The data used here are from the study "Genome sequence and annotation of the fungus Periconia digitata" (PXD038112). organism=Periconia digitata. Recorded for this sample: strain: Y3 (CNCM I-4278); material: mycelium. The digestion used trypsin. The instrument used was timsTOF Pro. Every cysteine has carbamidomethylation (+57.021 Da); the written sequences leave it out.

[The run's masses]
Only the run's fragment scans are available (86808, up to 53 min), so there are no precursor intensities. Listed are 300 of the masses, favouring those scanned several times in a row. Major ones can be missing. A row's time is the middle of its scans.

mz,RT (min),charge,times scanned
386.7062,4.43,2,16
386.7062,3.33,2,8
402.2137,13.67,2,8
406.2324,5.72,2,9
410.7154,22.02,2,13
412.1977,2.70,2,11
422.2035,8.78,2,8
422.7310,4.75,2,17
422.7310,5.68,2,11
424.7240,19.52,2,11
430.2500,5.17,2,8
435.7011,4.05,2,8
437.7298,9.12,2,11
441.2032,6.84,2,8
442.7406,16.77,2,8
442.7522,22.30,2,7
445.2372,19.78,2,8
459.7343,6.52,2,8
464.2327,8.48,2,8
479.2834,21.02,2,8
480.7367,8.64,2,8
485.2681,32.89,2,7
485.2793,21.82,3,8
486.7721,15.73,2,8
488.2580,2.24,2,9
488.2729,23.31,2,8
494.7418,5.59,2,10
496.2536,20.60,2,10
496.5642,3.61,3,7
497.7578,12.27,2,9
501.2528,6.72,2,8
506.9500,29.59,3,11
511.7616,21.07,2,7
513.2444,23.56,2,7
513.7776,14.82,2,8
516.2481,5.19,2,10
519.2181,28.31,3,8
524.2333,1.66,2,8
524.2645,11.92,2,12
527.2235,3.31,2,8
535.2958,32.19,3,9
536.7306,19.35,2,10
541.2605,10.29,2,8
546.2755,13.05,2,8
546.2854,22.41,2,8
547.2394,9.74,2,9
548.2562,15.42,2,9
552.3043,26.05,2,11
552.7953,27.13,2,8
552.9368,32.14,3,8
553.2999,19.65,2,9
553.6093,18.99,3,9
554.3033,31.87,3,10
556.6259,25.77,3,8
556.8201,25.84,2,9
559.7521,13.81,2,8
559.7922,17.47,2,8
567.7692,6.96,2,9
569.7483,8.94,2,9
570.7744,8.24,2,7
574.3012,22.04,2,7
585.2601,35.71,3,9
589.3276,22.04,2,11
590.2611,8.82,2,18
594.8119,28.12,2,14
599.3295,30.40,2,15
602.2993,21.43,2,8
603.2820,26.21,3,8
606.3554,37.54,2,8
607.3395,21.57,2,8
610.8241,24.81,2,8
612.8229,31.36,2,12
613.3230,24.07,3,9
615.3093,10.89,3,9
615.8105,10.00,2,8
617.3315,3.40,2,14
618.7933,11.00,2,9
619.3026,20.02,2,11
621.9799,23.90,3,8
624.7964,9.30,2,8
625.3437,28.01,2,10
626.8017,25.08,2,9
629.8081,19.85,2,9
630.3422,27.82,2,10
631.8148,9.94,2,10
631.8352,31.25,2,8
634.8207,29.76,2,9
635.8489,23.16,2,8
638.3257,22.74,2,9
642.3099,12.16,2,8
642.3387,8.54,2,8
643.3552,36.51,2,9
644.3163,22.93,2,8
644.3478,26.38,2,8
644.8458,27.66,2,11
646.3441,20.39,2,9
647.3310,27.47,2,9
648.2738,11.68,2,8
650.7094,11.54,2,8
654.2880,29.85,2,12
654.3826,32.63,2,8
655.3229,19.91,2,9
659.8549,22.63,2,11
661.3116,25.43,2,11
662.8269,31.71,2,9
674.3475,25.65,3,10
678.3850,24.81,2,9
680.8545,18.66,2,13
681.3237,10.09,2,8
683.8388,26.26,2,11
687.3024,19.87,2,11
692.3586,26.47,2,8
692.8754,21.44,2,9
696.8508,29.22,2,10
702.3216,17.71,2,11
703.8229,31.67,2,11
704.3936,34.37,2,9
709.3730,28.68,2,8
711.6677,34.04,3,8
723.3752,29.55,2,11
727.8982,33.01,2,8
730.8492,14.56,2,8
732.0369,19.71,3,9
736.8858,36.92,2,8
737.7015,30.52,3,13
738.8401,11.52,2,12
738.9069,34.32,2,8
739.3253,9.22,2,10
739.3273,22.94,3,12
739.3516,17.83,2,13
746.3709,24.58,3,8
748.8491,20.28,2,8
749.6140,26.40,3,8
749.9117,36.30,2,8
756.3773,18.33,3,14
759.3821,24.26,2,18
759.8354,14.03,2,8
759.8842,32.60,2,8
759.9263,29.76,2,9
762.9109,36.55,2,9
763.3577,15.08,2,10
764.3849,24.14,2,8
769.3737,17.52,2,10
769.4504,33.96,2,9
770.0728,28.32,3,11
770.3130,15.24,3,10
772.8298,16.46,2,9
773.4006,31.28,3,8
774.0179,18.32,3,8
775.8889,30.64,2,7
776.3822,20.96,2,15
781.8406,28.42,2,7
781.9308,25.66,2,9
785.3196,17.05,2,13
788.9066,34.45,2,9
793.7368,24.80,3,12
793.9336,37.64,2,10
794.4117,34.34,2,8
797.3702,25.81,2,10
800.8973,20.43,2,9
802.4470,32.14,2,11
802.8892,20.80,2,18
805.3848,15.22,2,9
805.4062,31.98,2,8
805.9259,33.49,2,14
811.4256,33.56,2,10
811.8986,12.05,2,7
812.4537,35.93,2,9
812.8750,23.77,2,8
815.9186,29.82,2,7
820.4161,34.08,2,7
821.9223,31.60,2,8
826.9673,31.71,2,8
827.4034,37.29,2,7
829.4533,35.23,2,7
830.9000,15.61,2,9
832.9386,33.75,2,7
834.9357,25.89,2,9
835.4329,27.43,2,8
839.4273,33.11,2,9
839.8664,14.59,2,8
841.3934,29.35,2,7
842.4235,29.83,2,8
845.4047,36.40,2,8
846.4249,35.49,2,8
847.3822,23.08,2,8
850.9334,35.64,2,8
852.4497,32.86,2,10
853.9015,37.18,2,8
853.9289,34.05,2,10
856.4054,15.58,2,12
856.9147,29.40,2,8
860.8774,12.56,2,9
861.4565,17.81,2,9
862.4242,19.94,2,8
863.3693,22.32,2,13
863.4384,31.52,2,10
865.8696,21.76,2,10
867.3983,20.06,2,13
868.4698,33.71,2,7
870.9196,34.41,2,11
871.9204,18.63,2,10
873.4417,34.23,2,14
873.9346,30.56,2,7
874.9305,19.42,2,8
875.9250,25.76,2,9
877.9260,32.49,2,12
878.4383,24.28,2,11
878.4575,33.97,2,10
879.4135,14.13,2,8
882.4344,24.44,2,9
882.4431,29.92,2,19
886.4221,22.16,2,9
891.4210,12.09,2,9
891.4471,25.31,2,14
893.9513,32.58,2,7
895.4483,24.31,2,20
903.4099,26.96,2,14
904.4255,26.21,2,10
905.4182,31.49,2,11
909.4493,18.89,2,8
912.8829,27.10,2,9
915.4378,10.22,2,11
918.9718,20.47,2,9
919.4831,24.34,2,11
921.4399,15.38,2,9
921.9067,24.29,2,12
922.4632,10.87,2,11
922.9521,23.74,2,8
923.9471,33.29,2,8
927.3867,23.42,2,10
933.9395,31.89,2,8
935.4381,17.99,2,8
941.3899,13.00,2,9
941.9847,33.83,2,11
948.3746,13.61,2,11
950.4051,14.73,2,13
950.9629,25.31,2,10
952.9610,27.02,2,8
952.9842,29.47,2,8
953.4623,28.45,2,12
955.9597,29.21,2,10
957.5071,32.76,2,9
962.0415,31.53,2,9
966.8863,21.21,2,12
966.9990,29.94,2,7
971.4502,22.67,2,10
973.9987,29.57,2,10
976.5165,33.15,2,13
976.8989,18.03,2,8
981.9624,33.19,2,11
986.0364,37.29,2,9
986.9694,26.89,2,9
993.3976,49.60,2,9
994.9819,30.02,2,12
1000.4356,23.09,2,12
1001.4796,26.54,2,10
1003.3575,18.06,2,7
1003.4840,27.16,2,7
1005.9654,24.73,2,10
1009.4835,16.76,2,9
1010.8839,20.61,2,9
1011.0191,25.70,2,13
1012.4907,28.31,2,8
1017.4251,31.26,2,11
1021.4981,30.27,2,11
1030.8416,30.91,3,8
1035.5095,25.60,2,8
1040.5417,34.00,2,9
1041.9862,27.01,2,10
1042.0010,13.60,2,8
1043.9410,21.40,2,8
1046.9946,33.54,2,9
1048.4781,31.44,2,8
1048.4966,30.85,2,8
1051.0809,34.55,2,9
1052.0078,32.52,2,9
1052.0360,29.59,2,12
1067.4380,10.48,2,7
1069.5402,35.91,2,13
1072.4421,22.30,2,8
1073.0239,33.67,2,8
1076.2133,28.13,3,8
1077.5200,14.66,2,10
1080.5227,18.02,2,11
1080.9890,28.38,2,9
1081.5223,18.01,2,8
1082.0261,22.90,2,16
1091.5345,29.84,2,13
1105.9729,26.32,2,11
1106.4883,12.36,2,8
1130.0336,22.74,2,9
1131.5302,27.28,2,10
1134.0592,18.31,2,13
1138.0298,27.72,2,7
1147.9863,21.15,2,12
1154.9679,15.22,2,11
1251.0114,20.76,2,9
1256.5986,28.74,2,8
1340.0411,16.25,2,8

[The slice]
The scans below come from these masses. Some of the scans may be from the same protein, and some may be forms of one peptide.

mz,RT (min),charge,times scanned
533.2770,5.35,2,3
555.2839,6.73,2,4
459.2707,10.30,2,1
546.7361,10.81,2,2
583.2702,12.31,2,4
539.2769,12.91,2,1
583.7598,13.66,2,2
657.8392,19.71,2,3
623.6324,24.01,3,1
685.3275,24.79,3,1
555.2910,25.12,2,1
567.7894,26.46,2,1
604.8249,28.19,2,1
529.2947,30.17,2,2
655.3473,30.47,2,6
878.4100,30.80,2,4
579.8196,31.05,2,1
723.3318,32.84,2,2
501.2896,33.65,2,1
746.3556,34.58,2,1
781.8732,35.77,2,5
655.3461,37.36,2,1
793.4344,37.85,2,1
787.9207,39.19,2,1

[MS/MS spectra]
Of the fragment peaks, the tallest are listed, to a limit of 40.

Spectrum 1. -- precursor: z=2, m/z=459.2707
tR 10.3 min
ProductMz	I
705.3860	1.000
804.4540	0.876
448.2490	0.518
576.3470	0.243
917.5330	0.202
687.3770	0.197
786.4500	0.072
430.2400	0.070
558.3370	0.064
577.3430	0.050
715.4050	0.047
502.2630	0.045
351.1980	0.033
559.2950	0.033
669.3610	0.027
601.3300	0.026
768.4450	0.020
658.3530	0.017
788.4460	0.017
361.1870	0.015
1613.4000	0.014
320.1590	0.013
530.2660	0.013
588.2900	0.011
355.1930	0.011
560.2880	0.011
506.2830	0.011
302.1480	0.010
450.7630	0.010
Peak assignments: y3 +FGK 351.1980, y4 +P 448.2490, y5 +K 576.3470, y6 +E 705.3860, y7 +V 804.4540, y4-H2O 430.2400, y6-H2O 687.3770, y7-H2O 786.4500, parent-NH3++ 450.7630, parent 917.5330, int PFG 302.1480, int EKP 355.1930, int EKPF 502.2630
Best hit: IVEKPFGK [99%]

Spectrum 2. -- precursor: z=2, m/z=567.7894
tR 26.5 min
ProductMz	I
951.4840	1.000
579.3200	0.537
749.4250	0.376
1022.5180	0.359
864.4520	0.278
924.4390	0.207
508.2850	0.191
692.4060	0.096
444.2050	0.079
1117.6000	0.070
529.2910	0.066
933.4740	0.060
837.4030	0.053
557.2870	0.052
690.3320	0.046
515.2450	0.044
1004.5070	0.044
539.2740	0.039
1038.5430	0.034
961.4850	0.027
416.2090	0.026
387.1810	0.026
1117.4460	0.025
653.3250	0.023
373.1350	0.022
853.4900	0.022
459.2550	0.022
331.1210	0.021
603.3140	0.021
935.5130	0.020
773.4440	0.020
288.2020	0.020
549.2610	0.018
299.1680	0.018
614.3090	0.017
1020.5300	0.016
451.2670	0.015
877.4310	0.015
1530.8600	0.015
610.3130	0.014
Peak assignments: y2 +IR 288.2020, y6 690.3320, y7 +F 837.4030, y8 +S 924.4390, b6 603.3140, y4-NH3 515.2450
Best hit: PISFSAEDIR [80%]

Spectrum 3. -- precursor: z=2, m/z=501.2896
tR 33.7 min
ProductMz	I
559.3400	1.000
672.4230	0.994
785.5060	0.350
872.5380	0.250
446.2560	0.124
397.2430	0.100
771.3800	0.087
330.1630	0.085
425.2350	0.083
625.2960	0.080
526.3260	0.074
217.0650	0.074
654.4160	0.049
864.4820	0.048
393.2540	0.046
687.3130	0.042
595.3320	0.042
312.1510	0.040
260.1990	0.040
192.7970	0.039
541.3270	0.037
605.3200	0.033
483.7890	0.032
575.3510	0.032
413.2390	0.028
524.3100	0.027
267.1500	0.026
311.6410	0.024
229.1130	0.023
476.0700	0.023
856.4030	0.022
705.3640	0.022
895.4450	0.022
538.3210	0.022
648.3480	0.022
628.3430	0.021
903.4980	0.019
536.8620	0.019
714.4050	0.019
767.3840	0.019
Peak assignments: y4 446.2560, y5 +L 559.3400, y6 +I 672.4230, y7 +L 785.5060, y7++ 393.2540, y8 +S 872.5380, b3 +ESL 330.1630, y5-H2O 541.3270, y6-H2O 654.4160, b3-H2O 312.1510, b4-H2O 425.2350, b5-H2O 538.3210, int ILDA 413.2390
Best hit: ESLILDALK [99%]

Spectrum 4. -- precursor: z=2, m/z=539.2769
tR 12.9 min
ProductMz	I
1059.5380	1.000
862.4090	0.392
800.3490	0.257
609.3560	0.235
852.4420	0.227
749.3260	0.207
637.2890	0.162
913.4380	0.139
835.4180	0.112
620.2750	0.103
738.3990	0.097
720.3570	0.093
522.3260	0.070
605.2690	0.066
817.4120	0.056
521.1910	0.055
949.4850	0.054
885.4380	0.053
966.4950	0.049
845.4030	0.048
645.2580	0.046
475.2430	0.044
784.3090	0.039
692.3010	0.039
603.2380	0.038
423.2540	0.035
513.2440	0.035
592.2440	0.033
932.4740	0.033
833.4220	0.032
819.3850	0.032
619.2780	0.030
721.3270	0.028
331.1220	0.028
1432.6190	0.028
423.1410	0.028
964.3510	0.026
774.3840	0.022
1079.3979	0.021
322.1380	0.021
Peak assignments: y3 +YIK 423.2540, y4 +V 522.3260, y5 +S 609.3560, y6 +E 738.3990, y7 +N 852.4420, y8 +P 949.4850, y7-NH3 835.4180, y8-NH3 932.4740, b6-H2O 637.2890, b7-H2O 800.3490, b8-H2O 913.4380, int NES 331.1220
Best hit: QPNESVYIK [99%]

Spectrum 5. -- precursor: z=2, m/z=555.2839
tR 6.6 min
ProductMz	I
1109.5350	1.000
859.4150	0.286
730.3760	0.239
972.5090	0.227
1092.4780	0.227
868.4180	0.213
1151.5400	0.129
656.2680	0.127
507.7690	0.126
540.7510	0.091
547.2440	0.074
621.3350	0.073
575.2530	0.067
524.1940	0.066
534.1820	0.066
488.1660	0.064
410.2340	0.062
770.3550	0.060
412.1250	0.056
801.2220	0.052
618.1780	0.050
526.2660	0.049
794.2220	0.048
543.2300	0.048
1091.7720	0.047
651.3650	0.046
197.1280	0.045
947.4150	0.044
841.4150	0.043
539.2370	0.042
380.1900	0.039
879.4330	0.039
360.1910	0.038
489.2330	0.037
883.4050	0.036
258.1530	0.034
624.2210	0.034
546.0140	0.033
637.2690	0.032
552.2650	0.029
Peak assignments: y3 +QGR 360.1910, y4 +E 489.2330, y6 +QI 730.3760, y7 +E 859.4150, y8 +L 972.5090, b3 +HLE 380.1900, b5 +QI 621.3350, y7-H2O 841.4150
Best hit: HLEQIEQGR [99%]

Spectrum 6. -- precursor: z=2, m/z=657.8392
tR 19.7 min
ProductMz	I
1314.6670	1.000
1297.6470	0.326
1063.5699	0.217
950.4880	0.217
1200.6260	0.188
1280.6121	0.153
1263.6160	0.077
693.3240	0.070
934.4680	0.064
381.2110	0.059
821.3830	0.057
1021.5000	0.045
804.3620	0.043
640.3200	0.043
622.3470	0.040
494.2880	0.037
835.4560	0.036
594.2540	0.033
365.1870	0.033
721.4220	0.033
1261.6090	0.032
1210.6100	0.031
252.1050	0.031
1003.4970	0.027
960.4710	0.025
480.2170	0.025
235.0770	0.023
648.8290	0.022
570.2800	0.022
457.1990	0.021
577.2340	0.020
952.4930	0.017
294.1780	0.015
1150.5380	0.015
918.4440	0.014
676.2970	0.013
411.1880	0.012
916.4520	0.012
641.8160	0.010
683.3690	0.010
Peak assignments: y2 +FK 294.1780, y3 +S 381.2110, y4 +I 494.2880, y5 +Q 622.3470, y6 +V 721.4220, y7 +N 835.4560, y8 +D 950.4880, y9 +I 1063.5699, y10 +H 1200.6260, b2 +NH 252.1050, b3 +I 365.1870, b4 +D 480.2170, b5 +N 594.2540, b6 +V 693.3240, b7 +Q 821.3830, b7++ 411.1880, b8 +I 934.4680, b9 +S 1021.5000, b2-NH3 235.0770, b5-NH3 577.2340, b6-NH3 676.2970, b7-NH3 804.3620, b8-H2O 916.4520, b9-H2O 1003.4970, b10-H2O 1150.5380, parent-H2O++ 648.8290, parent 1314.6670, int DNVQ 457.1990
Best hit: NHIDNVQISFK [99%]

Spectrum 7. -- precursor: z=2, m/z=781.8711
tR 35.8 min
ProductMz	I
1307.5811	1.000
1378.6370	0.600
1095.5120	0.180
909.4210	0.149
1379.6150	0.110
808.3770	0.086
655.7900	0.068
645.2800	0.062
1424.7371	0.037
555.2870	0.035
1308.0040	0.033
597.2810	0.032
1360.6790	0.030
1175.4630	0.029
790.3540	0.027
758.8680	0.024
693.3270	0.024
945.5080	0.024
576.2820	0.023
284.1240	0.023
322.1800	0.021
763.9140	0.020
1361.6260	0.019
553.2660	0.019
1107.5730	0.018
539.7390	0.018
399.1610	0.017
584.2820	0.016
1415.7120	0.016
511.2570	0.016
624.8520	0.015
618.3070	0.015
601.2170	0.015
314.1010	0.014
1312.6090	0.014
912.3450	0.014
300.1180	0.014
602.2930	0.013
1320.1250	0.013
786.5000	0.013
Peak assignments: y2 +FR 322.1800, y6 808.3770, y7 +T 909.4210, y8 +W 1095.5120, y10 +PD 1307.5811, y11 +A 1378.6370, y6-H2O 790.3540, y8-NH3++ 539.7390, y10-H2O++ 645.2800, y11-NH3 1361.6260, int APD 284.1240, int PDW 399.1610
Best hit: ALAPDWTEDEIFR [90%]

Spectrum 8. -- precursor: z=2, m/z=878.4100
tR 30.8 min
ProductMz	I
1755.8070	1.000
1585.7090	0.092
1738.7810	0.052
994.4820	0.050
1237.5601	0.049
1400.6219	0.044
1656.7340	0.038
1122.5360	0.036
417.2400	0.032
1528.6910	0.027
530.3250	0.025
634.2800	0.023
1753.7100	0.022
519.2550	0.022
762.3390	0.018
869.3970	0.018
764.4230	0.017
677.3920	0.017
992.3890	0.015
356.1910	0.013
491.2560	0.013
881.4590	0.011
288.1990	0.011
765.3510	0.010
Peak assignments: y2 +LR 288.1990, y3 +E 417.2400, y4 +I 530.3250, y5 +F 677.3920, y6 +S 764.4230, y8 +DD 994.4820, y9 +Q 1122.5360, y10 +D 1237.5601, y11 +Y 1400.6219, y12 +Q 1528.6910, y13 +G 1585.7090, y14 +A 1656.7340, b4 356.1910, b5 +Y 519.2550, b6 +D 634.2800, b7 +Q 762.3390, b9 +DD 992.3890, a5 491.2560, parent-H2O++ 869.3970, parent 1755.8070
Best hit: VAGQYDQDDSFIELR [99%]

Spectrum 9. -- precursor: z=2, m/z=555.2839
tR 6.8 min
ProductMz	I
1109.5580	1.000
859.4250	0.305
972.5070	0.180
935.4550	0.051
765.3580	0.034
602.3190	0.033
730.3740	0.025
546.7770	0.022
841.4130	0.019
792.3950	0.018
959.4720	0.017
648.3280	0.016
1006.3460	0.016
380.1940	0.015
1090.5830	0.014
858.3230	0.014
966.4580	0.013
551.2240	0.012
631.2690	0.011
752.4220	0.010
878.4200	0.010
Same precursor as scan 5 and at about the same time. The peaks in common include scan 5's b3, y6, y7 and y8.
Peak assignments: y5 602.3190, y6 +Q 730.3740, y7 +E 859.4250, y8 +L 972.5070, b3 +HLE 380.1940, b7 878.4200, b8 +G 935.4550, y7-H2O 841.4130, parent-NH3++ 546.7770, parent 1109.5580
Best hit: HLEQIEQGR [99%]

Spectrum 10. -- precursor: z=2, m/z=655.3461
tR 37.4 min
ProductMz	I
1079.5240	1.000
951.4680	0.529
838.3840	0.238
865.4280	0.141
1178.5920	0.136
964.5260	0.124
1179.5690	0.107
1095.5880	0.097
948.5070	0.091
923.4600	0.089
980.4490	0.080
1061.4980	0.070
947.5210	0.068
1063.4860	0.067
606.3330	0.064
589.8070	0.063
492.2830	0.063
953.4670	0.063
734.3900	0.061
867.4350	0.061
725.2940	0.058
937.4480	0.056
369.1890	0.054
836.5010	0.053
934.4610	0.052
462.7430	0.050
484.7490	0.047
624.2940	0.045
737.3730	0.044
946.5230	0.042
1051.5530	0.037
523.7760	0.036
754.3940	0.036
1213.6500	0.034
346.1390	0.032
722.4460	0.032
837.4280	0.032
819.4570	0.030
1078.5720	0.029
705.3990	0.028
Peak assignments: y6 722.4460, y7 +N 836.5010, y9 +MQ 1095.5880, b3 +DVM 346.1390, b6 +QNH 725.2940, b7 +L 838.3840, b8 +L 951.4680, b9 +Q 1079.5240, b10 +V 1178.5920, b10++ 589.8070, y7-NH3 819.4570, y8-NH3 947.5210, y9-NH3 1078.5720, b8-NH3 934.4610, b9-H2O 1061.4980
Best hit: DVMQNHLLQVL [99%]

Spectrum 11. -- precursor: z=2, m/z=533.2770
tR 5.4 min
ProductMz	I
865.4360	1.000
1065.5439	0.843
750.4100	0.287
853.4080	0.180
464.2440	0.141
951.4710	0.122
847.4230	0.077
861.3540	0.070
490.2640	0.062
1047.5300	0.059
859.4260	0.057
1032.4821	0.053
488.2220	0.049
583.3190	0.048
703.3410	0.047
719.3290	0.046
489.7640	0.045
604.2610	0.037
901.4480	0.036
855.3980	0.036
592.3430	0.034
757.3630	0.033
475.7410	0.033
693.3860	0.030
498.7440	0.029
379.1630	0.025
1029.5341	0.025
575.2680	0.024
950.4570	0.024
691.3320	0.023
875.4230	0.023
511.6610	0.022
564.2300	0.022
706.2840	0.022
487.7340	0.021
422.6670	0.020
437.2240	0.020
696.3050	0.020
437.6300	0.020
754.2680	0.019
Peak assignments: y4 464.2440, y5 +K 592.3430, y6 +T 693.3860, y7 +G 750.4100, y8 +D 865.4360, y9++ +L 489.7640, y8-H2O 847.4230, parent 1065.5439
Best hit: SLDGTKPGYK [99%]

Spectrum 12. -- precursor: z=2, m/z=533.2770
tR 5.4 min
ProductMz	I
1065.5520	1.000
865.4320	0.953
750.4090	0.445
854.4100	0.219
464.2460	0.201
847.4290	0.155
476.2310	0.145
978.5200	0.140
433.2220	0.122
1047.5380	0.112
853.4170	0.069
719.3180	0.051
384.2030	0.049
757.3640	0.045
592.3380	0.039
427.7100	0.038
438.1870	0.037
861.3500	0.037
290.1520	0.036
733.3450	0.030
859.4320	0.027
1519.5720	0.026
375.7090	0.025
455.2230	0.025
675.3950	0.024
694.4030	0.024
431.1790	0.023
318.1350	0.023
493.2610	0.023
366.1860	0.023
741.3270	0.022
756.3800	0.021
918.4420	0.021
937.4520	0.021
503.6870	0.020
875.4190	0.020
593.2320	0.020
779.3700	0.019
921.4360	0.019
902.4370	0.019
The same precursor as scan 11 and at about the same time. Recurring here: that scan's y4, y5, y7 and y8.
Peak assignments: y4 464.2460, y5 +K 592.3380, y7 +GT 750.4090, y7++ 375.7090, y8 +D 865.4320, y8++ 433.2220, y9 +L 978.5200, b8 756.3800, y8-H2O 847.4290, parent 1065.5520
Best hit: SLDGTKPGYK [99%]

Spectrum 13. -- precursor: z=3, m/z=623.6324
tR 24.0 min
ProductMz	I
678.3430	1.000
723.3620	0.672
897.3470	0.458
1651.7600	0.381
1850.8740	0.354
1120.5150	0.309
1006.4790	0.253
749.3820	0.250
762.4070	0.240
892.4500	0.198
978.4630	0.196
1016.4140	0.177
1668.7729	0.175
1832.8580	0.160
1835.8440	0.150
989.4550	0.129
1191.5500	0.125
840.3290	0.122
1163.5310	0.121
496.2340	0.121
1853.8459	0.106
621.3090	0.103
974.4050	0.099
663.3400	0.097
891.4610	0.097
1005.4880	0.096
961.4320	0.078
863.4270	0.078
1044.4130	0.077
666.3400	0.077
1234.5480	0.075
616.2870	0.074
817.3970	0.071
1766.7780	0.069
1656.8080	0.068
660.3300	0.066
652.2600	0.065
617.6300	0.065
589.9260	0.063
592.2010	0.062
Peak assignments: y6 678.3430, y7 +A 749.3820, y8 +N 863.4270, y9 +D 978.4630, y15 1668.7729, b6 663.3400, b7 +V 762.4070, b8 +E 891.4610, b9 +D 1006.4790, b10 +N 1120.5150, b11 +A 1191.5500, y6-H2O 660.3300, y9-NH3 961.4320, y15-NH3 1651.7600, b12-NH3++ 616.2870, parent-H2O+++ 617.6300
Best hit: TVIHPDVEDNAGTMELK [90%]

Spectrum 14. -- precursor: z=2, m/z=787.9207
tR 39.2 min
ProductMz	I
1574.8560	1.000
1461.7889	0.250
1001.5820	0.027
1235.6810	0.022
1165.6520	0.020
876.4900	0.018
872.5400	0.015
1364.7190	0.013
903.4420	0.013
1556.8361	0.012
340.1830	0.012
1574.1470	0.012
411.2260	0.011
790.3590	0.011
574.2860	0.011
Peak assignments: y8 872.5400, y9 +E 1001.5820, y11 +AY 1235.6810, y12 +E 1364.7190, y13 +P 1461.7889, b3 +IPE 340.1830, b4 +A 411.2260, b5 +Y 574.2860, b7 +ES 790.3590, b8 +L 903.4420, parent 1574.8560
Best hit: IPEAYESLILDALK [90%]

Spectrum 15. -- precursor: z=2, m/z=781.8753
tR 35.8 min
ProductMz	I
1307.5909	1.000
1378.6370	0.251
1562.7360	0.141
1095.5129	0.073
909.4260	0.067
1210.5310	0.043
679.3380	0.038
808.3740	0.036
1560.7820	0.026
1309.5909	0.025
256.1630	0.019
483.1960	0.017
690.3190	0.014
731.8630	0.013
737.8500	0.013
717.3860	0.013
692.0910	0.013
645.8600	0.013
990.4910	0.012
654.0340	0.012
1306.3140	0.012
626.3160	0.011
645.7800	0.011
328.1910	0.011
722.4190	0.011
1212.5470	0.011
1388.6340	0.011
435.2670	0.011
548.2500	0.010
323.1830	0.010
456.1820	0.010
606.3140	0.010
Same precursor as scan 7 and at about the same time. The peaks in common include scan 7's y6, y7, y8, y10 and y11.
Peak assignments: y3 +IFR 435.2670, y5 +DE 679.3380, y6 +E 808.3740, y7 +T 909.4260, y8 +W 1095.5129, y8++ 548.2500, y9 +D 1210.5310, y10 +P 1307.5909, y11 +A 1378.6370, b3 +ALA 256.1630, b12 1388.6340, y10-NH3++ 645.7800, y12-NH3++ 737.8500, parent 1562.7360
Best hit: ALAPDWTEDEIFR [99%]

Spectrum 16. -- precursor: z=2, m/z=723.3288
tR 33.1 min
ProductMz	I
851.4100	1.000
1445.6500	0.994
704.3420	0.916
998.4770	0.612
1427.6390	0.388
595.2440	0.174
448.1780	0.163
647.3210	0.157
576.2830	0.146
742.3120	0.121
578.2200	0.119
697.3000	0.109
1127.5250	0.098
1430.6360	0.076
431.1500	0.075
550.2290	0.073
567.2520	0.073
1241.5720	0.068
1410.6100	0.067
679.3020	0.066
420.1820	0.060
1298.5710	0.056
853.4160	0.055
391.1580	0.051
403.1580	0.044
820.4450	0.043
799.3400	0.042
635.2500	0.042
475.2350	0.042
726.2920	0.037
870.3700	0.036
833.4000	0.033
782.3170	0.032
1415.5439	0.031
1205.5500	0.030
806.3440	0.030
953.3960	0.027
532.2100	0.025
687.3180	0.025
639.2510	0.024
Peak assignments: y3 +WNR 475.2350, y4 +T 576.2830, y5 +A 647.3210, y6 +G 704.3420, y7 +F 851.4100, y8 +F 998.4770, y9 +E 1127.5250, y10 +N 1241.5720, y11 +G 1298.5710, b4 448.1780, b5 +F 595.2440, b6 +F 742.3120, b7 +G 799.3400, b8 +A 870.3700, y6-NH3 687.3180, y7-H2O 833.4000, b4-NH3 431.1500, b5-NH3 578.2200, b7-NH3 782.3170, b9-H2O 953.3960, a4 420.1820, a5 567.2520, parent 1445.6500, int NEF 391.1580
Best hit: FGNEFFGATWNR [99%]

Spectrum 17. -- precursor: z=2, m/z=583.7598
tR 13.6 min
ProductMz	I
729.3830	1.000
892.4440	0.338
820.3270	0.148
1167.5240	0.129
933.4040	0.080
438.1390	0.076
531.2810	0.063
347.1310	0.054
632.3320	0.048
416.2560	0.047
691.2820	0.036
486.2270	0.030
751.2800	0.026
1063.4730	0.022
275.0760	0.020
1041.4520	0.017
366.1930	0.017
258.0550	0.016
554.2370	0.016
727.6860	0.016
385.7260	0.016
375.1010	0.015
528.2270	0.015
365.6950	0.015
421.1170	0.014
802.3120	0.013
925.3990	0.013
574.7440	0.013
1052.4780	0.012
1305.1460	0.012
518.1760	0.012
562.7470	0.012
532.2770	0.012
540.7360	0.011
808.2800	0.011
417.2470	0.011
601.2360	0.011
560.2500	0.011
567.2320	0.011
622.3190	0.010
Peak assignments: y4 416.2560, y5 +N[Deamidated] 531.2810, y6 +T 632.3320, y7 +P 729.3830, y8 +Y 892.4440, y9 +C 1052.4780, b2 +NC 275.0760, b3 +Y 438.1390, b6 +PTN[Deamidated] 751.2800, b7 +G 808.2800, b2-NH3 258.0550, b3-NH3 421.1170, b4-NH3 518.1760, parent-H2O++ 574.7440
Best hit: NCYPTN[Deamidated]GIAR [99%]

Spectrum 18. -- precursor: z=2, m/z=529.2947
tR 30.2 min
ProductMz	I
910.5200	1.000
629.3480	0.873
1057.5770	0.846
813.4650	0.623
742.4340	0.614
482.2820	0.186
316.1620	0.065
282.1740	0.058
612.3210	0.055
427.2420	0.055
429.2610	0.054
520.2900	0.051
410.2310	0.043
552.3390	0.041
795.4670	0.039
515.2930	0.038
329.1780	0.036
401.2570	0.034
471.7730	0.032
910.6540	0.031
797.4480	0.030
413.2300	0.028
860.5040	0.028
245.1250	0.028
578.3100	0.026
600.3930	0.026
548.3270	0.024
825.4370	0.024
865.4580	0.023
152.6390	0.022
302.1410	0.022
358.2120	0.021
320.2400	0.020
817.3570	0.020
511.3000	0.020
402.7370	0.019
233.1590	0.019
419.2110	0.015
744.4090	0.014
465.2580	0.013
Peak assignments: y4 482.2820, y5 +F 629.3480, y6 +L 742.4340, y7 +A 813.4650, y8 +P 910.5200, b2 +FP 245.1250, b3 +A 316.1620, y4-NH3 465.2580, y5-NH3 612.3210, b8-H2O 865.4580, parent-H2O++ 520.2900
Best hit: FPALFGLHR [99%]

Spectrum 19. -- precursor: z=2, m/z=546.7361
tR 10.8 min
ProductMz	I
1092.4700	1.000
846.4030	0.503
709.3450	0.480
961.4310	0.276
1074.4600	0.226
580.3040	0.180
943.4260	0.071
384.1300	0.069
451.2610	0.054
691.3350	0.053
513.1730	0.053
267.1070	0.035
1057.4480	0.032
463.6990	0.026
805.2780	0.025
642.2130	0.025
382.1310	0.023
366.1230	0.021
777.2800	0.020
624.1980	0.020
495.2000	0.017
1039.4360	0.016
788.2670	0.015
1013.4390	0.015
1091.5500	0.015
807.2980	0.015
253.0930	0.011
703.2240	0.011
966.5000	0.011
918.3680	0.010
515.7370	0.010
Peak assignments: y3 +YLR 451.2610, y4 +E 580.3040, y5 +E 709.3450, y6 +H 846.4030, y7 +D 961.4310, b3 +MDH 384.1300, b4 +E 513.1730, b5 +E 642.2130, b6 +Y 805.2780, y5-H2O 691.3350, y7-H2O 943.4260, b3-H2O 366.1230, b5-H2O 624.1980, a6 777.2800, parent 1092.4700, int DH 253.0930, int HE 267.1070, int DHE 382.1310
Best hit: MDHEEYLR [99%]

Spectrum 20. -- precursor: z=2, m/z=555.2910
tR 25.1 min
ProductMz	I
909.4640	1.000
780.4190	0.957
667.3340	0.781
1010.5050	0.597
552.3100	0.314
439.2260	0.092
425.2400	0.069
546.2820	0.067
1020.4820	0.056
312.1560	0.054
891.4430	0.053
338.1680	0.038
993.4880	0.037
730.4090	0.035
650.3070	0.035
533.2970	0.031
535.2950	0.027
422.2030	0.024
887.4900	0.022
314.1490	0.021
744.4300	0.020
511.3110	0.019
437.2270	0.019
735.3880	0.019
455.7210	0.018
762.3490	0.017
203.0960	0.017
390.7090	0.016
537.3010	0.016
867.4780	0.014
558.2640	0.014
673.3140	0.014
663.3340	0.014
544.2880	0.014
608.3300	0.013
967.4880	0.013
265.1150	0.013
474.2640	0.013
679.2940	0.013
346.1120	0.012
Peak assignments: y3 +TYR 439.2260, y4 +L 552.3100, y5 +D 667.3340, y6 +L 780.4190, y6++ 390.7090, y7 +E 909.4640, y8 +T 1010.5050, y3-NH3 422.2030, y5-NH3 650.3070, y7-H2O 891.4430, y8-NH3 993.4880, b3-H2O 312.1560, b4-H2O 425.2400, parent-H2O++ 546.2820, int TY 265.1150
Best hit: VTELDLTYR [99%]

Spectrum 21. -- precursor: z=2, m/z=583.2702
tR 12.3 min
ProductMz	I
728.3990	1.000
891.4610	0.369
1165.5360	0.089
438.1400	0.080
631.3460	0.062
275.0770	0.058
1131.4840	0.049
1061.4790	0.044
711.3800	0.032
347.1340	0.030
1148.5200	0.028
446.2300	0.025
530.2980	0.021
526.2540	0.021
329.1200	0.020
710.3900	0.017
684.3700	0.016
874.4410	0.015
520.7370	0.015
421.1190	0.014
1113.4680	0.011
Relative to scan 17, the neutral mass is about 0.98 Da lighter. Recurring here: that scan's b2 and b3. Moved by the same mass: that scan's y5 to 530.2980, y6 to 631.3460, y7 to 728.3990, y8 to 891.4610.
Peak assignments: y5 530.2980, y6 +T 631.3460, y7 +P 728.3990, y8 +Y 891.4610, y8++ 446.2300, y9++ +C 526.2540, b2 +NC 275.0770, b3 +Y 438.1400, y7-H2O 710.3900, y7-NH3 711.3800, y8-NH3 874.4410, b3-NH3 421.1190, parent 1165.5360
Best hit: NCYPTNGIAR [99%]

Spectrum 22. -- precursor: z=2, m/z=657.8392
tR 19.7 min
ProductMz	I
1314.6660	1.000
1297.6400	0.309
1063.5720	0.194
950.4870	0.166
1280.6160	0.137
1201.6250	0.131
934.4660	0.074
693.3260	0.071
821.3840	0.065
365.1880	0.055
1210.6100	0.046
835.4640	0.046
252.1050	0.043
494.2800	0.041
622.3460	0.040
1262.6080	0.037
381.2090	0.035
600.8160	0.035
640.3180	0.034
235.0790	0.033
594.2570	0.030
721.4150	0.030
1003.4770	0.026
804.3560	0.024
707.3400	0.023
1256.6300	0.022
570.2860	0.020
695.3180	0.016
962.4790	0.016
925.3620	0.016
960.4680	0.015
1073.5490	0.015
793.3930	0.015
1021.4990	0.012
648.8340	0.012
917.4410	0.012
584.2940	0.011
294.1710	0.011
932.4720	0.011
The same precursor as scan 6 and at about the same time. Recurring here: that scan's b8, b9, y3, y5, y6, y7, y8 and y9.
Peak assignments: y3 +SFK 381.2090, y5 +QI 622.3460, y6 +V 721.4150, y7 +N 835.4640, y8 +D 950.4870, y9 +I 1063.5720, y10++ +H 600.8160, b2 +NH 252.1050, b3 +I 365.1880, b5 +DN 594.2570, b6 +V 693.3260, b7 +Q 821.3840, b8 +I 934.4660, b9 +S 1021.4990, y8-H2O 932.4720, b2-NH3 235.0790, b7-NH3 804.3560, b8-NH3 917.4410, b9-H2O 1003.4770, a7 793.3930, parent-H2O++ 648.8340, parent 1314.6660
Best hit: NHIDNVQISFK [99%]

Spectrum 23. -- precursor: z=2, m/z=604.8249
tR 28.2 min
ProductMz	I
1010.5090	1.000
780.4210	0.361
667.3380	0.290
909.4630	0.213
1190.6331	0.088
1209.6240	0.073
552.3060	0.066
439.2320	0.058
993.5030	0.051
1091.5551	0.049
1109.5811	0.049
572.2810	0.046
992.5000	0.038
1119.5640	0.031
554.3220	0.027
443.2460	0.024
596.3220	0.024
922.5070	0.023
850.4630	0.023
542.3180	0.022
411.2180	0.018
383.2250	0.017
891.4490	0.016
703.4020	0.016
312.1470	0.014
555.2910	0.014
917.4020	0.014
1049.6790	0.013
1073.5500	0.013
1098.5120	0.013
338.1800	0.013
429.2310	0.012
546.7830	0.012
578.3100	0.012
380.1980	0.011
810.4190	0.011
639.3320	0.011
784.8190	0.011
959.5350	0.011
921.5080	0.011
Compared with scan 20, this peptide measures about 99.07 Da heavier. Recurring here: that scan's y3, y4, y5, y6, y7 and y8.
Peak assignments: y2 +YR 338.1800, y3 +T 439.2320, y4 +L 552.3060, y5 +D 667.3380, y6 +L 780.4210, y7 +E 909.4630, y8 +T 1010.5090, y9 +V 1109.5811, y9++ 555.2910, b4 429.2310, b5 +L 542.3180, y7-H2O 891.4490, y8-H2O 992.5000, y9-H2O 1091.5551, y9-NH3++ 546.7830, b4-H2O 411.2180, b6-H2O 639.3320, parent-NH3++ 596.3220, int VTEL 443.2460
Best hit: VVTELDLTYR [99%]

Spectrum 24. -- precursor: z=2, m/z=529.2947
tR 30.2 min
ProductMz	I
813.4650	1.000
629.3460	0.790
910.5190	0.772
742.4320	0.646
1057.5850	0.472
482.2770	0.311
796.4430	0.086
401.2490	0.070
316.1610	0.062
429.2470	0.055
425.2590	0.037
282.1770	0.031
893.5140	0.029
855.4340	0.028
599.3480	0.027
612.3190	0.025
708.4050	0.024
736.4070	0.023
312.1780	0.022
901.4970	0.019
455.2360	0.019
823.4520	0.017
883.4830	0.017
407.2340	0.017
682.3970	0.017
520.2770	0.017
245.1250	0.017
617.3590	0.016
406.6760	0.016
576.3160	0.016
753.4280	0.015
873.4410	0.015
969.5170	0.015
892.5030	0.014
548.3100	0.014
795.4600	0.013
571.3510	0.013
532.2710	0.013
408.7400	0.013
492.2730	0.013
The same precursor as scan 18 and at about the same time. The peaks in common include that scan's b2, b3, y4, y5, y6, y7 and y8.
Peak assignments: y2 +HR 312.1780, y3 +L 425.2590, y4 +G 482.2770, y5 +F 629.3460, y6 +L 742.4320, y7 +A 813.4650, y7++ 407.2340, y8 +P 910.5190, b2 +FP 245.1250, b3 +A 316.1610, b4 +L 429.2470, b5 +F 576.3160, b8 +GLH 883.4830, y5-NH3 612.3190, y7-NH3 796.4430, y8-NH3 893.5140, a4 401.2490, parent 1057.5850, int PAL 282.1770, int FGLH 455.2360, int PALFGL 599.3480
Best hit: FPALFGLHR [99%]

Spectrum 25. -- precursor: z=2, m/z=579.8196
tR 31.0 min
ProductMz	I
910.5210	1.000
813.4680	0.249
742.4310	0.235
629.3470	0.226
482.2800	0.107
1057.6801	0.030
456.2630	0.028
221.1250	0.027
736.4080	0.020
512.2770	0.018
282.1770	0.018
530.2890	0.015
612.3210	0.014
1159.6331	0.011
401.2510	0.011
Against scan 18, the neutral mass is about 101.05 Da heavier. The peaks in common include that scan's y4, y5, y6, y7 and y8.
Peak assignments: y4 482.2800, y5 +F 629.3470, y6 +L 742.4310, y7 +A 813.4680, y8 +P 910.5210, b5 530.2890, y5-NH3 612.3210, a2 221.1250, int PAL 282.1770
Best hit: TFPALFGLHR [99%]

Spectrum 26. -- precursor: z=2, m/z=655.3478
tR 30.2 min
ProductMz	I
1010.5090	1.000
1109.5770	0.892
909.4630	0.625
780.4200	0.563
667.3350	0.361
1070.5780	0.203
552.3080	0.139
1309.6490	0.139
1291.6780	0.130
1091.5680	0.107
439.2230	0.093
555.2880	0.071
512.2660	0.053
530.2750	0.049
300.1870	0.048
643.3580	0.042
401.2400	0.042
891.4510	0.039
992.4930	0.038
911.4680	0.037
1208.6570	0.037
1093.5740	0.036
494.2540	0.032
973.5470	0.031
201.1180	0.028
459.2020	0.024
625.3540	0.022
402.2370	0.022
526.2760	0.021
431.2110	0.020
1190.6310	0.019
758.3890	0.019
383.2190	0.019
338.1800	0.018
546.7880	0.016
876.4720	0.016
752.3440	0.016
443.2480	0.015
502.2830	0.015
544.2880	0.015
Compared with scan 23, this peptide measures about 101.05 Da heavier. Shared peaks include scan 23's y3, y4, y5, y6, y7, y8, y9 and y9++. Shifted by that mass: scan 23's b4 to 530.2750 (b5 here), b5 to 643.3580 (b6 here).
Peak assignments: y2 +YR 338.1800, y3 +T 439.2230, y4 +L 552.3080, y5 +D 667.3350, y6 +L 780.4200, y7 +E 909.4630, y8 +T 1010.5090, y9 +V 1109.5770, y9++ 555.2880, y10 +V 1208.6570, b2 +TV 201.1180, b3 +V 300.1870, b4 +T 401.2400, b5 +E 530.2750, b6 +L 643.3580, b7 +D 758.3890, y7-H2O 891.4510, y8-H2O 992.4930, y9-H2O 1091.5680, y9-NH3++ 546.7880, y10-H2O 1190.6310, b4-H2O 383.2190, b5-H2O 512.2660, b6-H2O 625.3540, a5 502.2830, int VTEL 443.2480, int TELD 459.2020
Best hit: TVVTELDLTYR [99%]

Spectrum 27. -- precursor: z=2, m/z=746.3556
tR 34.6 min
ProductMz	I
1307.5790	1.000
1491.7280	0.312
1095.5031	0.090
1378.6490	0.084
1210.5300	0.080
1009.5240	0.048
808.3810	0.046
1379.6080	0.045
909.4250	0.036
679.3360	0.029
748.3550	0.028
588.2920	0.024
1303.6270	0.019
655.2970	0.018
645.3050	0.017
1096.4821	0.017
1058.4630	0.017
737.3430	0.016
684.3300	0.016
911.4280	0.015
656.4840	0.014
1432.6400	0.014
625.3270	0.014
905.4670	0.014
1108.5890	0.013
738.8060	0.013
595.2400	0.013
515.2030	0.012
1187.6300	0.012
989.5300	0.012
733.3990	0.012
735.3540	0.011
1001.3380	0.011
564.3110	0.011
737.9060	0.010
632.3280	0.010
Against scan 7, this peptide measures about 71.03 Da lighter. The peaks in common include scan 7's y6, y7, y8 and y10.
Peak assignments: y4 564.3110, y5 +D 679.3360, y6 +E 808.3810, y7 +T 909.4250, y8 +W 1095.5031, y9 +D 1210.5300, y10 +P 1307.5790, b6 684.3300, parent-H2O++ 737.3430
Best hit: LAPDWTEDEIFR [99%]

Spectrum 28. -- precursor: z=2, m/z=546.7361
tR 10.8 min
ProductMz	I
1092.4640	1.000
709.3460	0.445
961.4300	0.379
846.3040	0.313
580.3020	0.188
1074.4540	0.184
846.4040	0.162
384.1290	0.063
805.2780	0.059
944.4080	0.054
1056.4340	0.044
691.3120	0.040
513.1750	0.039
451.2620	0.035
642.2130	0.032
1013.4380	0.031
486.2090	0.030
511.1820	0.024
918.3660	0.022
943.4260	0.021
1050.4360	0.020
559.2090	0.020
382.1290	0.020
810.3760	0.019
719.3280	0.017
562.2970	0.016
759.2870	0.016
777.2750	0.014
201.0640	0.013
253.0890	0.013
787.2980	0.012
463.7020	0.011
Same precursor as scan 19 and at about the same time. Recurring here: scan 19's b4, b5, b6, y3, y4, y5, y6 and y7.
Peak assignments: y3 +YLR 451.2620, y4 +E 580.3020, y5 +E 709.3460, y6 +H 846.4040, y7 +D 961.4300, b3 +MDH 384.1290, b4 +E 513.1750, b5 +E 642.2130, b6 +Y 805.2780, b7 +L 918.3660, y4-H2O 562.2970, y7-H2O 943.4260, y7-NH3 944.4080, parent 1092.4640, int DH 253.0890, int HEEY 559.2090
Best hit: MDHEEYLR [99%]

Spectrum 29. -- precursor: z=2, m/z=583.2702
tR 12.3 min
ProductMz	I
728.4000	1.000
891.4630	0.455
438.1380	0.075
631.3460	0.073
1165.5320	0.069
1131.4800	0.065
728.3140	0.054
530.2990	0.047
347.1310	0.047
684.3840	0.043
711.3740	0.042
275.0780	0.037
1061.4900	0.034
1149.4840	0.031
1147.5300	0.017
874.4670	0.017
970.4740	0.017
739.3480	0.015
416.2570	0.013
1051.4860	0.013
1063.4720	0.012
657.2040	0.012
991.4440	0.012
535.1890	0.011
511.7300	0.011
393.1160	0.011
The same precursor as scan 21 and at about the same time. The peaks in common include scan 21's b2, b3, y5, y6, y7 and y8.
Peak assignments: y4 416.2570, y5 +N 530.2990, y6 +T 631.3460, y7 +P 728.4000, y8 +Y 891.4630, y9 +C 1051.4860, b2 +NC 275.0780, b3 +Y 438.1380, b4 +P 535.1890, y7-NH3 711.3740, parent 1165.5320
Best hit: NCYPTNGIAR [99%]

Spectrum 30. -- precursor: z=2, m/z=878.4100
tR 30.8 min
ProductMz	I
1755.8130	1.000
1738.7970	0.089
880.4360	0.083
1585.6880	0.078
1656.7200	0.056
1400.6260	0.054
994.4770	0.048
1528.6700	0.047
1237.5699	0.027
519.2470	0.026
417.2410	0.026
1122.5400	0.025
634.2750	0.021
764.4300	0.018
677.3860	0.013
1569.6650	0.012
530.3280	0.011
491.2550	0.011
The same precursor as scan 8 and at about the same time. Recurring here: scan 8's y6, y8, y9, y10, y11, y12, y13 and y14.
Peak assignments: y3 +ELR 417.2410, y4 +I 530.3280, y5 +F 677.3860, y6 +S 764.4300, y8 +DD 994.4770, y9 +Q 1122.5400, y10 +D 1237.5699, y11 +Y 1400.6260, y12 +Q 1528.6700, y13 +G 1585.6880, y14 +A 1656.7200, b5 519.2470, b6 +D 634.2750, a5 491.2550
Best hit: VAGQYDQDDSFIELR [99%]

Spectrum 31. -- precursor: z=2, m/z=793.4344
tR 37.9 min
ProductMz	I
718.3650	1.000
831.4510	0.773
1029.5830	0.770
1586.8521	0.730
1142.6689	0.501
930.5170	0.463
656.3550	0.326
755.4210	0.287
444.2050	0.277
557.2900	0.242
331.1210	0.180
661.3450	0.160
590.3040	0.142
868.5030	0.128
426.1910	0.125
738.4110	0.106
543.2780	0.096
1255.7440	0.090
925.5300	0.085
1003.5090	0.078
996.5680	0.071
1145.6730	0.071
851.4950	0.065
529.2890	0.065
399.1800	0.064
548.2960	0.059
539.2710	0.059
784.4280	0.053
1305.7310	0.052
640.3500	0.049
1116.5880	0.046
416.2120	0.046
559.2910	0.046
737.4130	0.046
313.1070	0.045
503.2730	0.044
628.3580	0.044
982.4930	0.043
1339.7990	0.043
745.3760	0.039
Peak assignments: y5 503.2730, y6 +S 590.3040, y7 +A 661.3450, y8 +G 718.3650, y9 +L 831.4510, y10 +V 930.5170, y11 +V 1029.5830, y12 +I 1142.6689, y13 +I 1255.7440, b3 +DNT 331.1210, b4 +I 444.2050, b5 +I 557.2900, b6 +V 656.3550, b7 +V 755.4210, b8 +L 868.5030, b9 +G 925.5300, b10 +A 996.5680, b3-H2O 313.1070, b4-H2O 426.1910, b5-H2O 539.2710, b7-H2O 737.4130, a4 416.2120, a5 529.2890, a6 628.3580, parent-H2O++ 784.4280
Best hit: DNTIIVVLGASGDLAK [99%]

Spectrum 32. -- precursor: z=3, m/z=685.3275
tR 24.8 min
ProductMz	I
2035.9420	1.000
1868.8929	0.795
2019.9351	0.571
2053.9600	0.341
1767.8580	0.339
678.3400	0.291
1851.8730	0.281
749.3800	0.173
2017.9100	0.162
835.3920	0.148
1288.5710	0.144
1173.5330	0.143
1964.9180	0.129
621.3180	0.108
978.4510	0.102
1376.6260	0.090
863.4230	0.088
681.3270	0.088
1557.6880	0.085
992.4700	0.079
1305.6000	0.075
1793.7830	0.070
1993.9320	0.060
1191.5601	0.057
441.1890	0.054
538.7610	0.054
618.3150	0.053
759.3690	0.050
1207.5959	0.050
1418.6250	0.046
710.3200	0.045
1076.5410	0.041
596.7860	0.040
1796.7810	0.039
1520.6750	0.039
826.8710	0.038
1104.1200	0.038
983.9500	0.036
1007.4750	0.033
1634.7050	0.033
Relative to scan 13, this peptide measures about 185.09 Da heavier. Shared peaks include that scan's y6, y7, y8 and y9. Moved by the same mass: that scan's b8 to 1076.5410 (b10 here), b9 to 1191.5601 (b11 here), b10 to 1305.6000 (b12 here), b11 to 1376.6260 (b13 here).
Peak assignments: y5 621.3180, y6 +G 678.3400, y7 +A 749.3800, y8 +N 863.4230, y9 +D 978.4510, y13 1418.6250, y16 +VIH 1767.8580, y17 +T 1868.8929, b10 1076.5410, b10++ 538.7610, b11 +D 1191.5601, b12 +N 1305.6000, b13 +A 1376.6260, y17-NH3 1851.8730, y18-H2O 1964.9180, b11-H2O 1173.5330, b12-NH3 1288.5710, parent 2053.9600
Best hit: ANTVIHPDVEDNAGTMELK [90%]

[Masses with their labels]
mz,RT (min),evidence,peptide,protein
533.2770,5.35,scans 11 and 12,SLDGTKPGYK,Glucose-6-phosphate 1-dehydrogenase (A0A9W4UBU6)
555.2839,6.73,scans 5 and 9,HLEQIEQGR,Glucose-6-phosphate 1-dehydrogenase (A0A9W4UBU6)
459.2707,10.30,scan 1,IVEKPFGK,Glucose-6-phosphate 1-dehydrogenase (A0A9W4UBU6)
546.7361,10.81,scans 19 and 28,MDHEEYLR,Glucose-6-phosphate 1-dehydrogenase (A0A9W4UBU6)
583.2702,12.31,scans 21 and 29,NCYPTNGIAR,Glucose-6-phosphate 1-dehydrogenase (A0A9W4UBU6)
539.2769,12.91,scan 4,QPNESVYIK,Glucose-6-phosphate 1-dehydrogenase (A0A9W4UBU6)
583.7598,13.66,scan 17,NCYPTN[Deamidated]GIAR,Glucose-6-phosphate 1-dehydrogenase (A0A9W4UBU6)
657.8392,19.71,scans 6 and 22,NHIDNVQISFK,Glucose-6-phosphate 1-dehydrogenase (A0A9W4UBU6)
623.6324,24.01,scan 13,TVIHPDVEDNAGTMELK,Glucose-6-phosphate 1-dehydrogenase (A0A9W4UBU6)
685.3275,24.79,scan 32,ANTVIHPDVEDNAGTMELK,Glucose-6-phosphate 1-dehydrogenase (A0A9W4UBU6)
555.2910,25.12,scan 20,VTELDLTYR,Glucose-6-phosphate 1-dehydrogenase (A0A9W4UBU6)
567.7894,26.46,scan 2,PISFSAEDIR (uncertain),"Glucose-6-phosphate 1-dehydrogenase (A0A9W4UBU6), if the peptide is right"
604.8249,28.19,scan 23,VVTELDLTYR,Glucose-6-phosphate 1-dehydrogenase (A0A9W4UBU6)
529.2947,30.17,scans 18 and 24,FPALFGLHR,Glucose-6-phosphate 1-dehydrogenase (A0A9W4UBU6)
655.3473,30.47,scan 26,TVVTELDLTYR,Glucose-6-phosphate 1-dehydrogenase (A0A9W4UBU6)
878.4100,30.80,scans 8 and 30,VAGQYDQDDSFIELR,Glucose-6-phosphate 1-dehydrogenase (A0A9W4UBU6)
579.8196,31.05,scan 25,TFPALFGLHR,Glucose-6-phosphate 1-dehydrogenase (A0A9W4UBU6)
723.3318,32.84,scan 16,FGNEFFGATWNR,Glucose-6-phosphate 1-dehydrogenase (A0A9W4UBU6)
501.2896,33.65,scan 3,ESLILDALK,Glucose-6-phosphate 1-dehydrogenase (A0A9W4UBU6)
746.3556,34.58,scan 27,LAPDWTEDEIFR,Glucose-6-phosphate 1-dehydrogenase (A0A9W4UBU6)
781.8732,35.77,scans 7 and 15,ALAPDWTEDEIFR,Glucose-6-phosphate 1-dehydrogenase (A0A9W4UBU6)
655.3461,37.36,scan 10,DVMQNHLLQVL,Glucose-6-phosphate 1-dehydrogenase (A0A9W4UBU6)
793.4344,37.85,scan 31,DNTIIVVLGASGDLAK,Glucose-6-phosphate 1-dehydrogenase (A0A9W4UBU6)
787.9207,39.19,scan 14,IPEAYESLILDALK,Glucose-6-phosphate 1-dehydrogenase (A0A9W4UBU6)

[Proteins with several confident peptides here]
- Scans 1, 3, 4, 5, 6, 7, 8, 9, 10, 11, 12, 13, 14, 15, 16, 17, 18, 19, 20, 21, 22, 23, 24, 25, 26, 27, 28, 29, 30, 31 and 32: 22 peptides of Glucose-6-phosphate 1-dehydrogenase (PDIGIT_LOCUS6384, A0A9W4UBU6). These scans cover residues 2-36, 39-48, 66-73, 100-114, 116-124, 150-159, 161-168, 179-191, 209-231, 251-261, 304-313, 384-392, 404-414 and 422-435 of its 510 residues. Scan 2 may belong here too.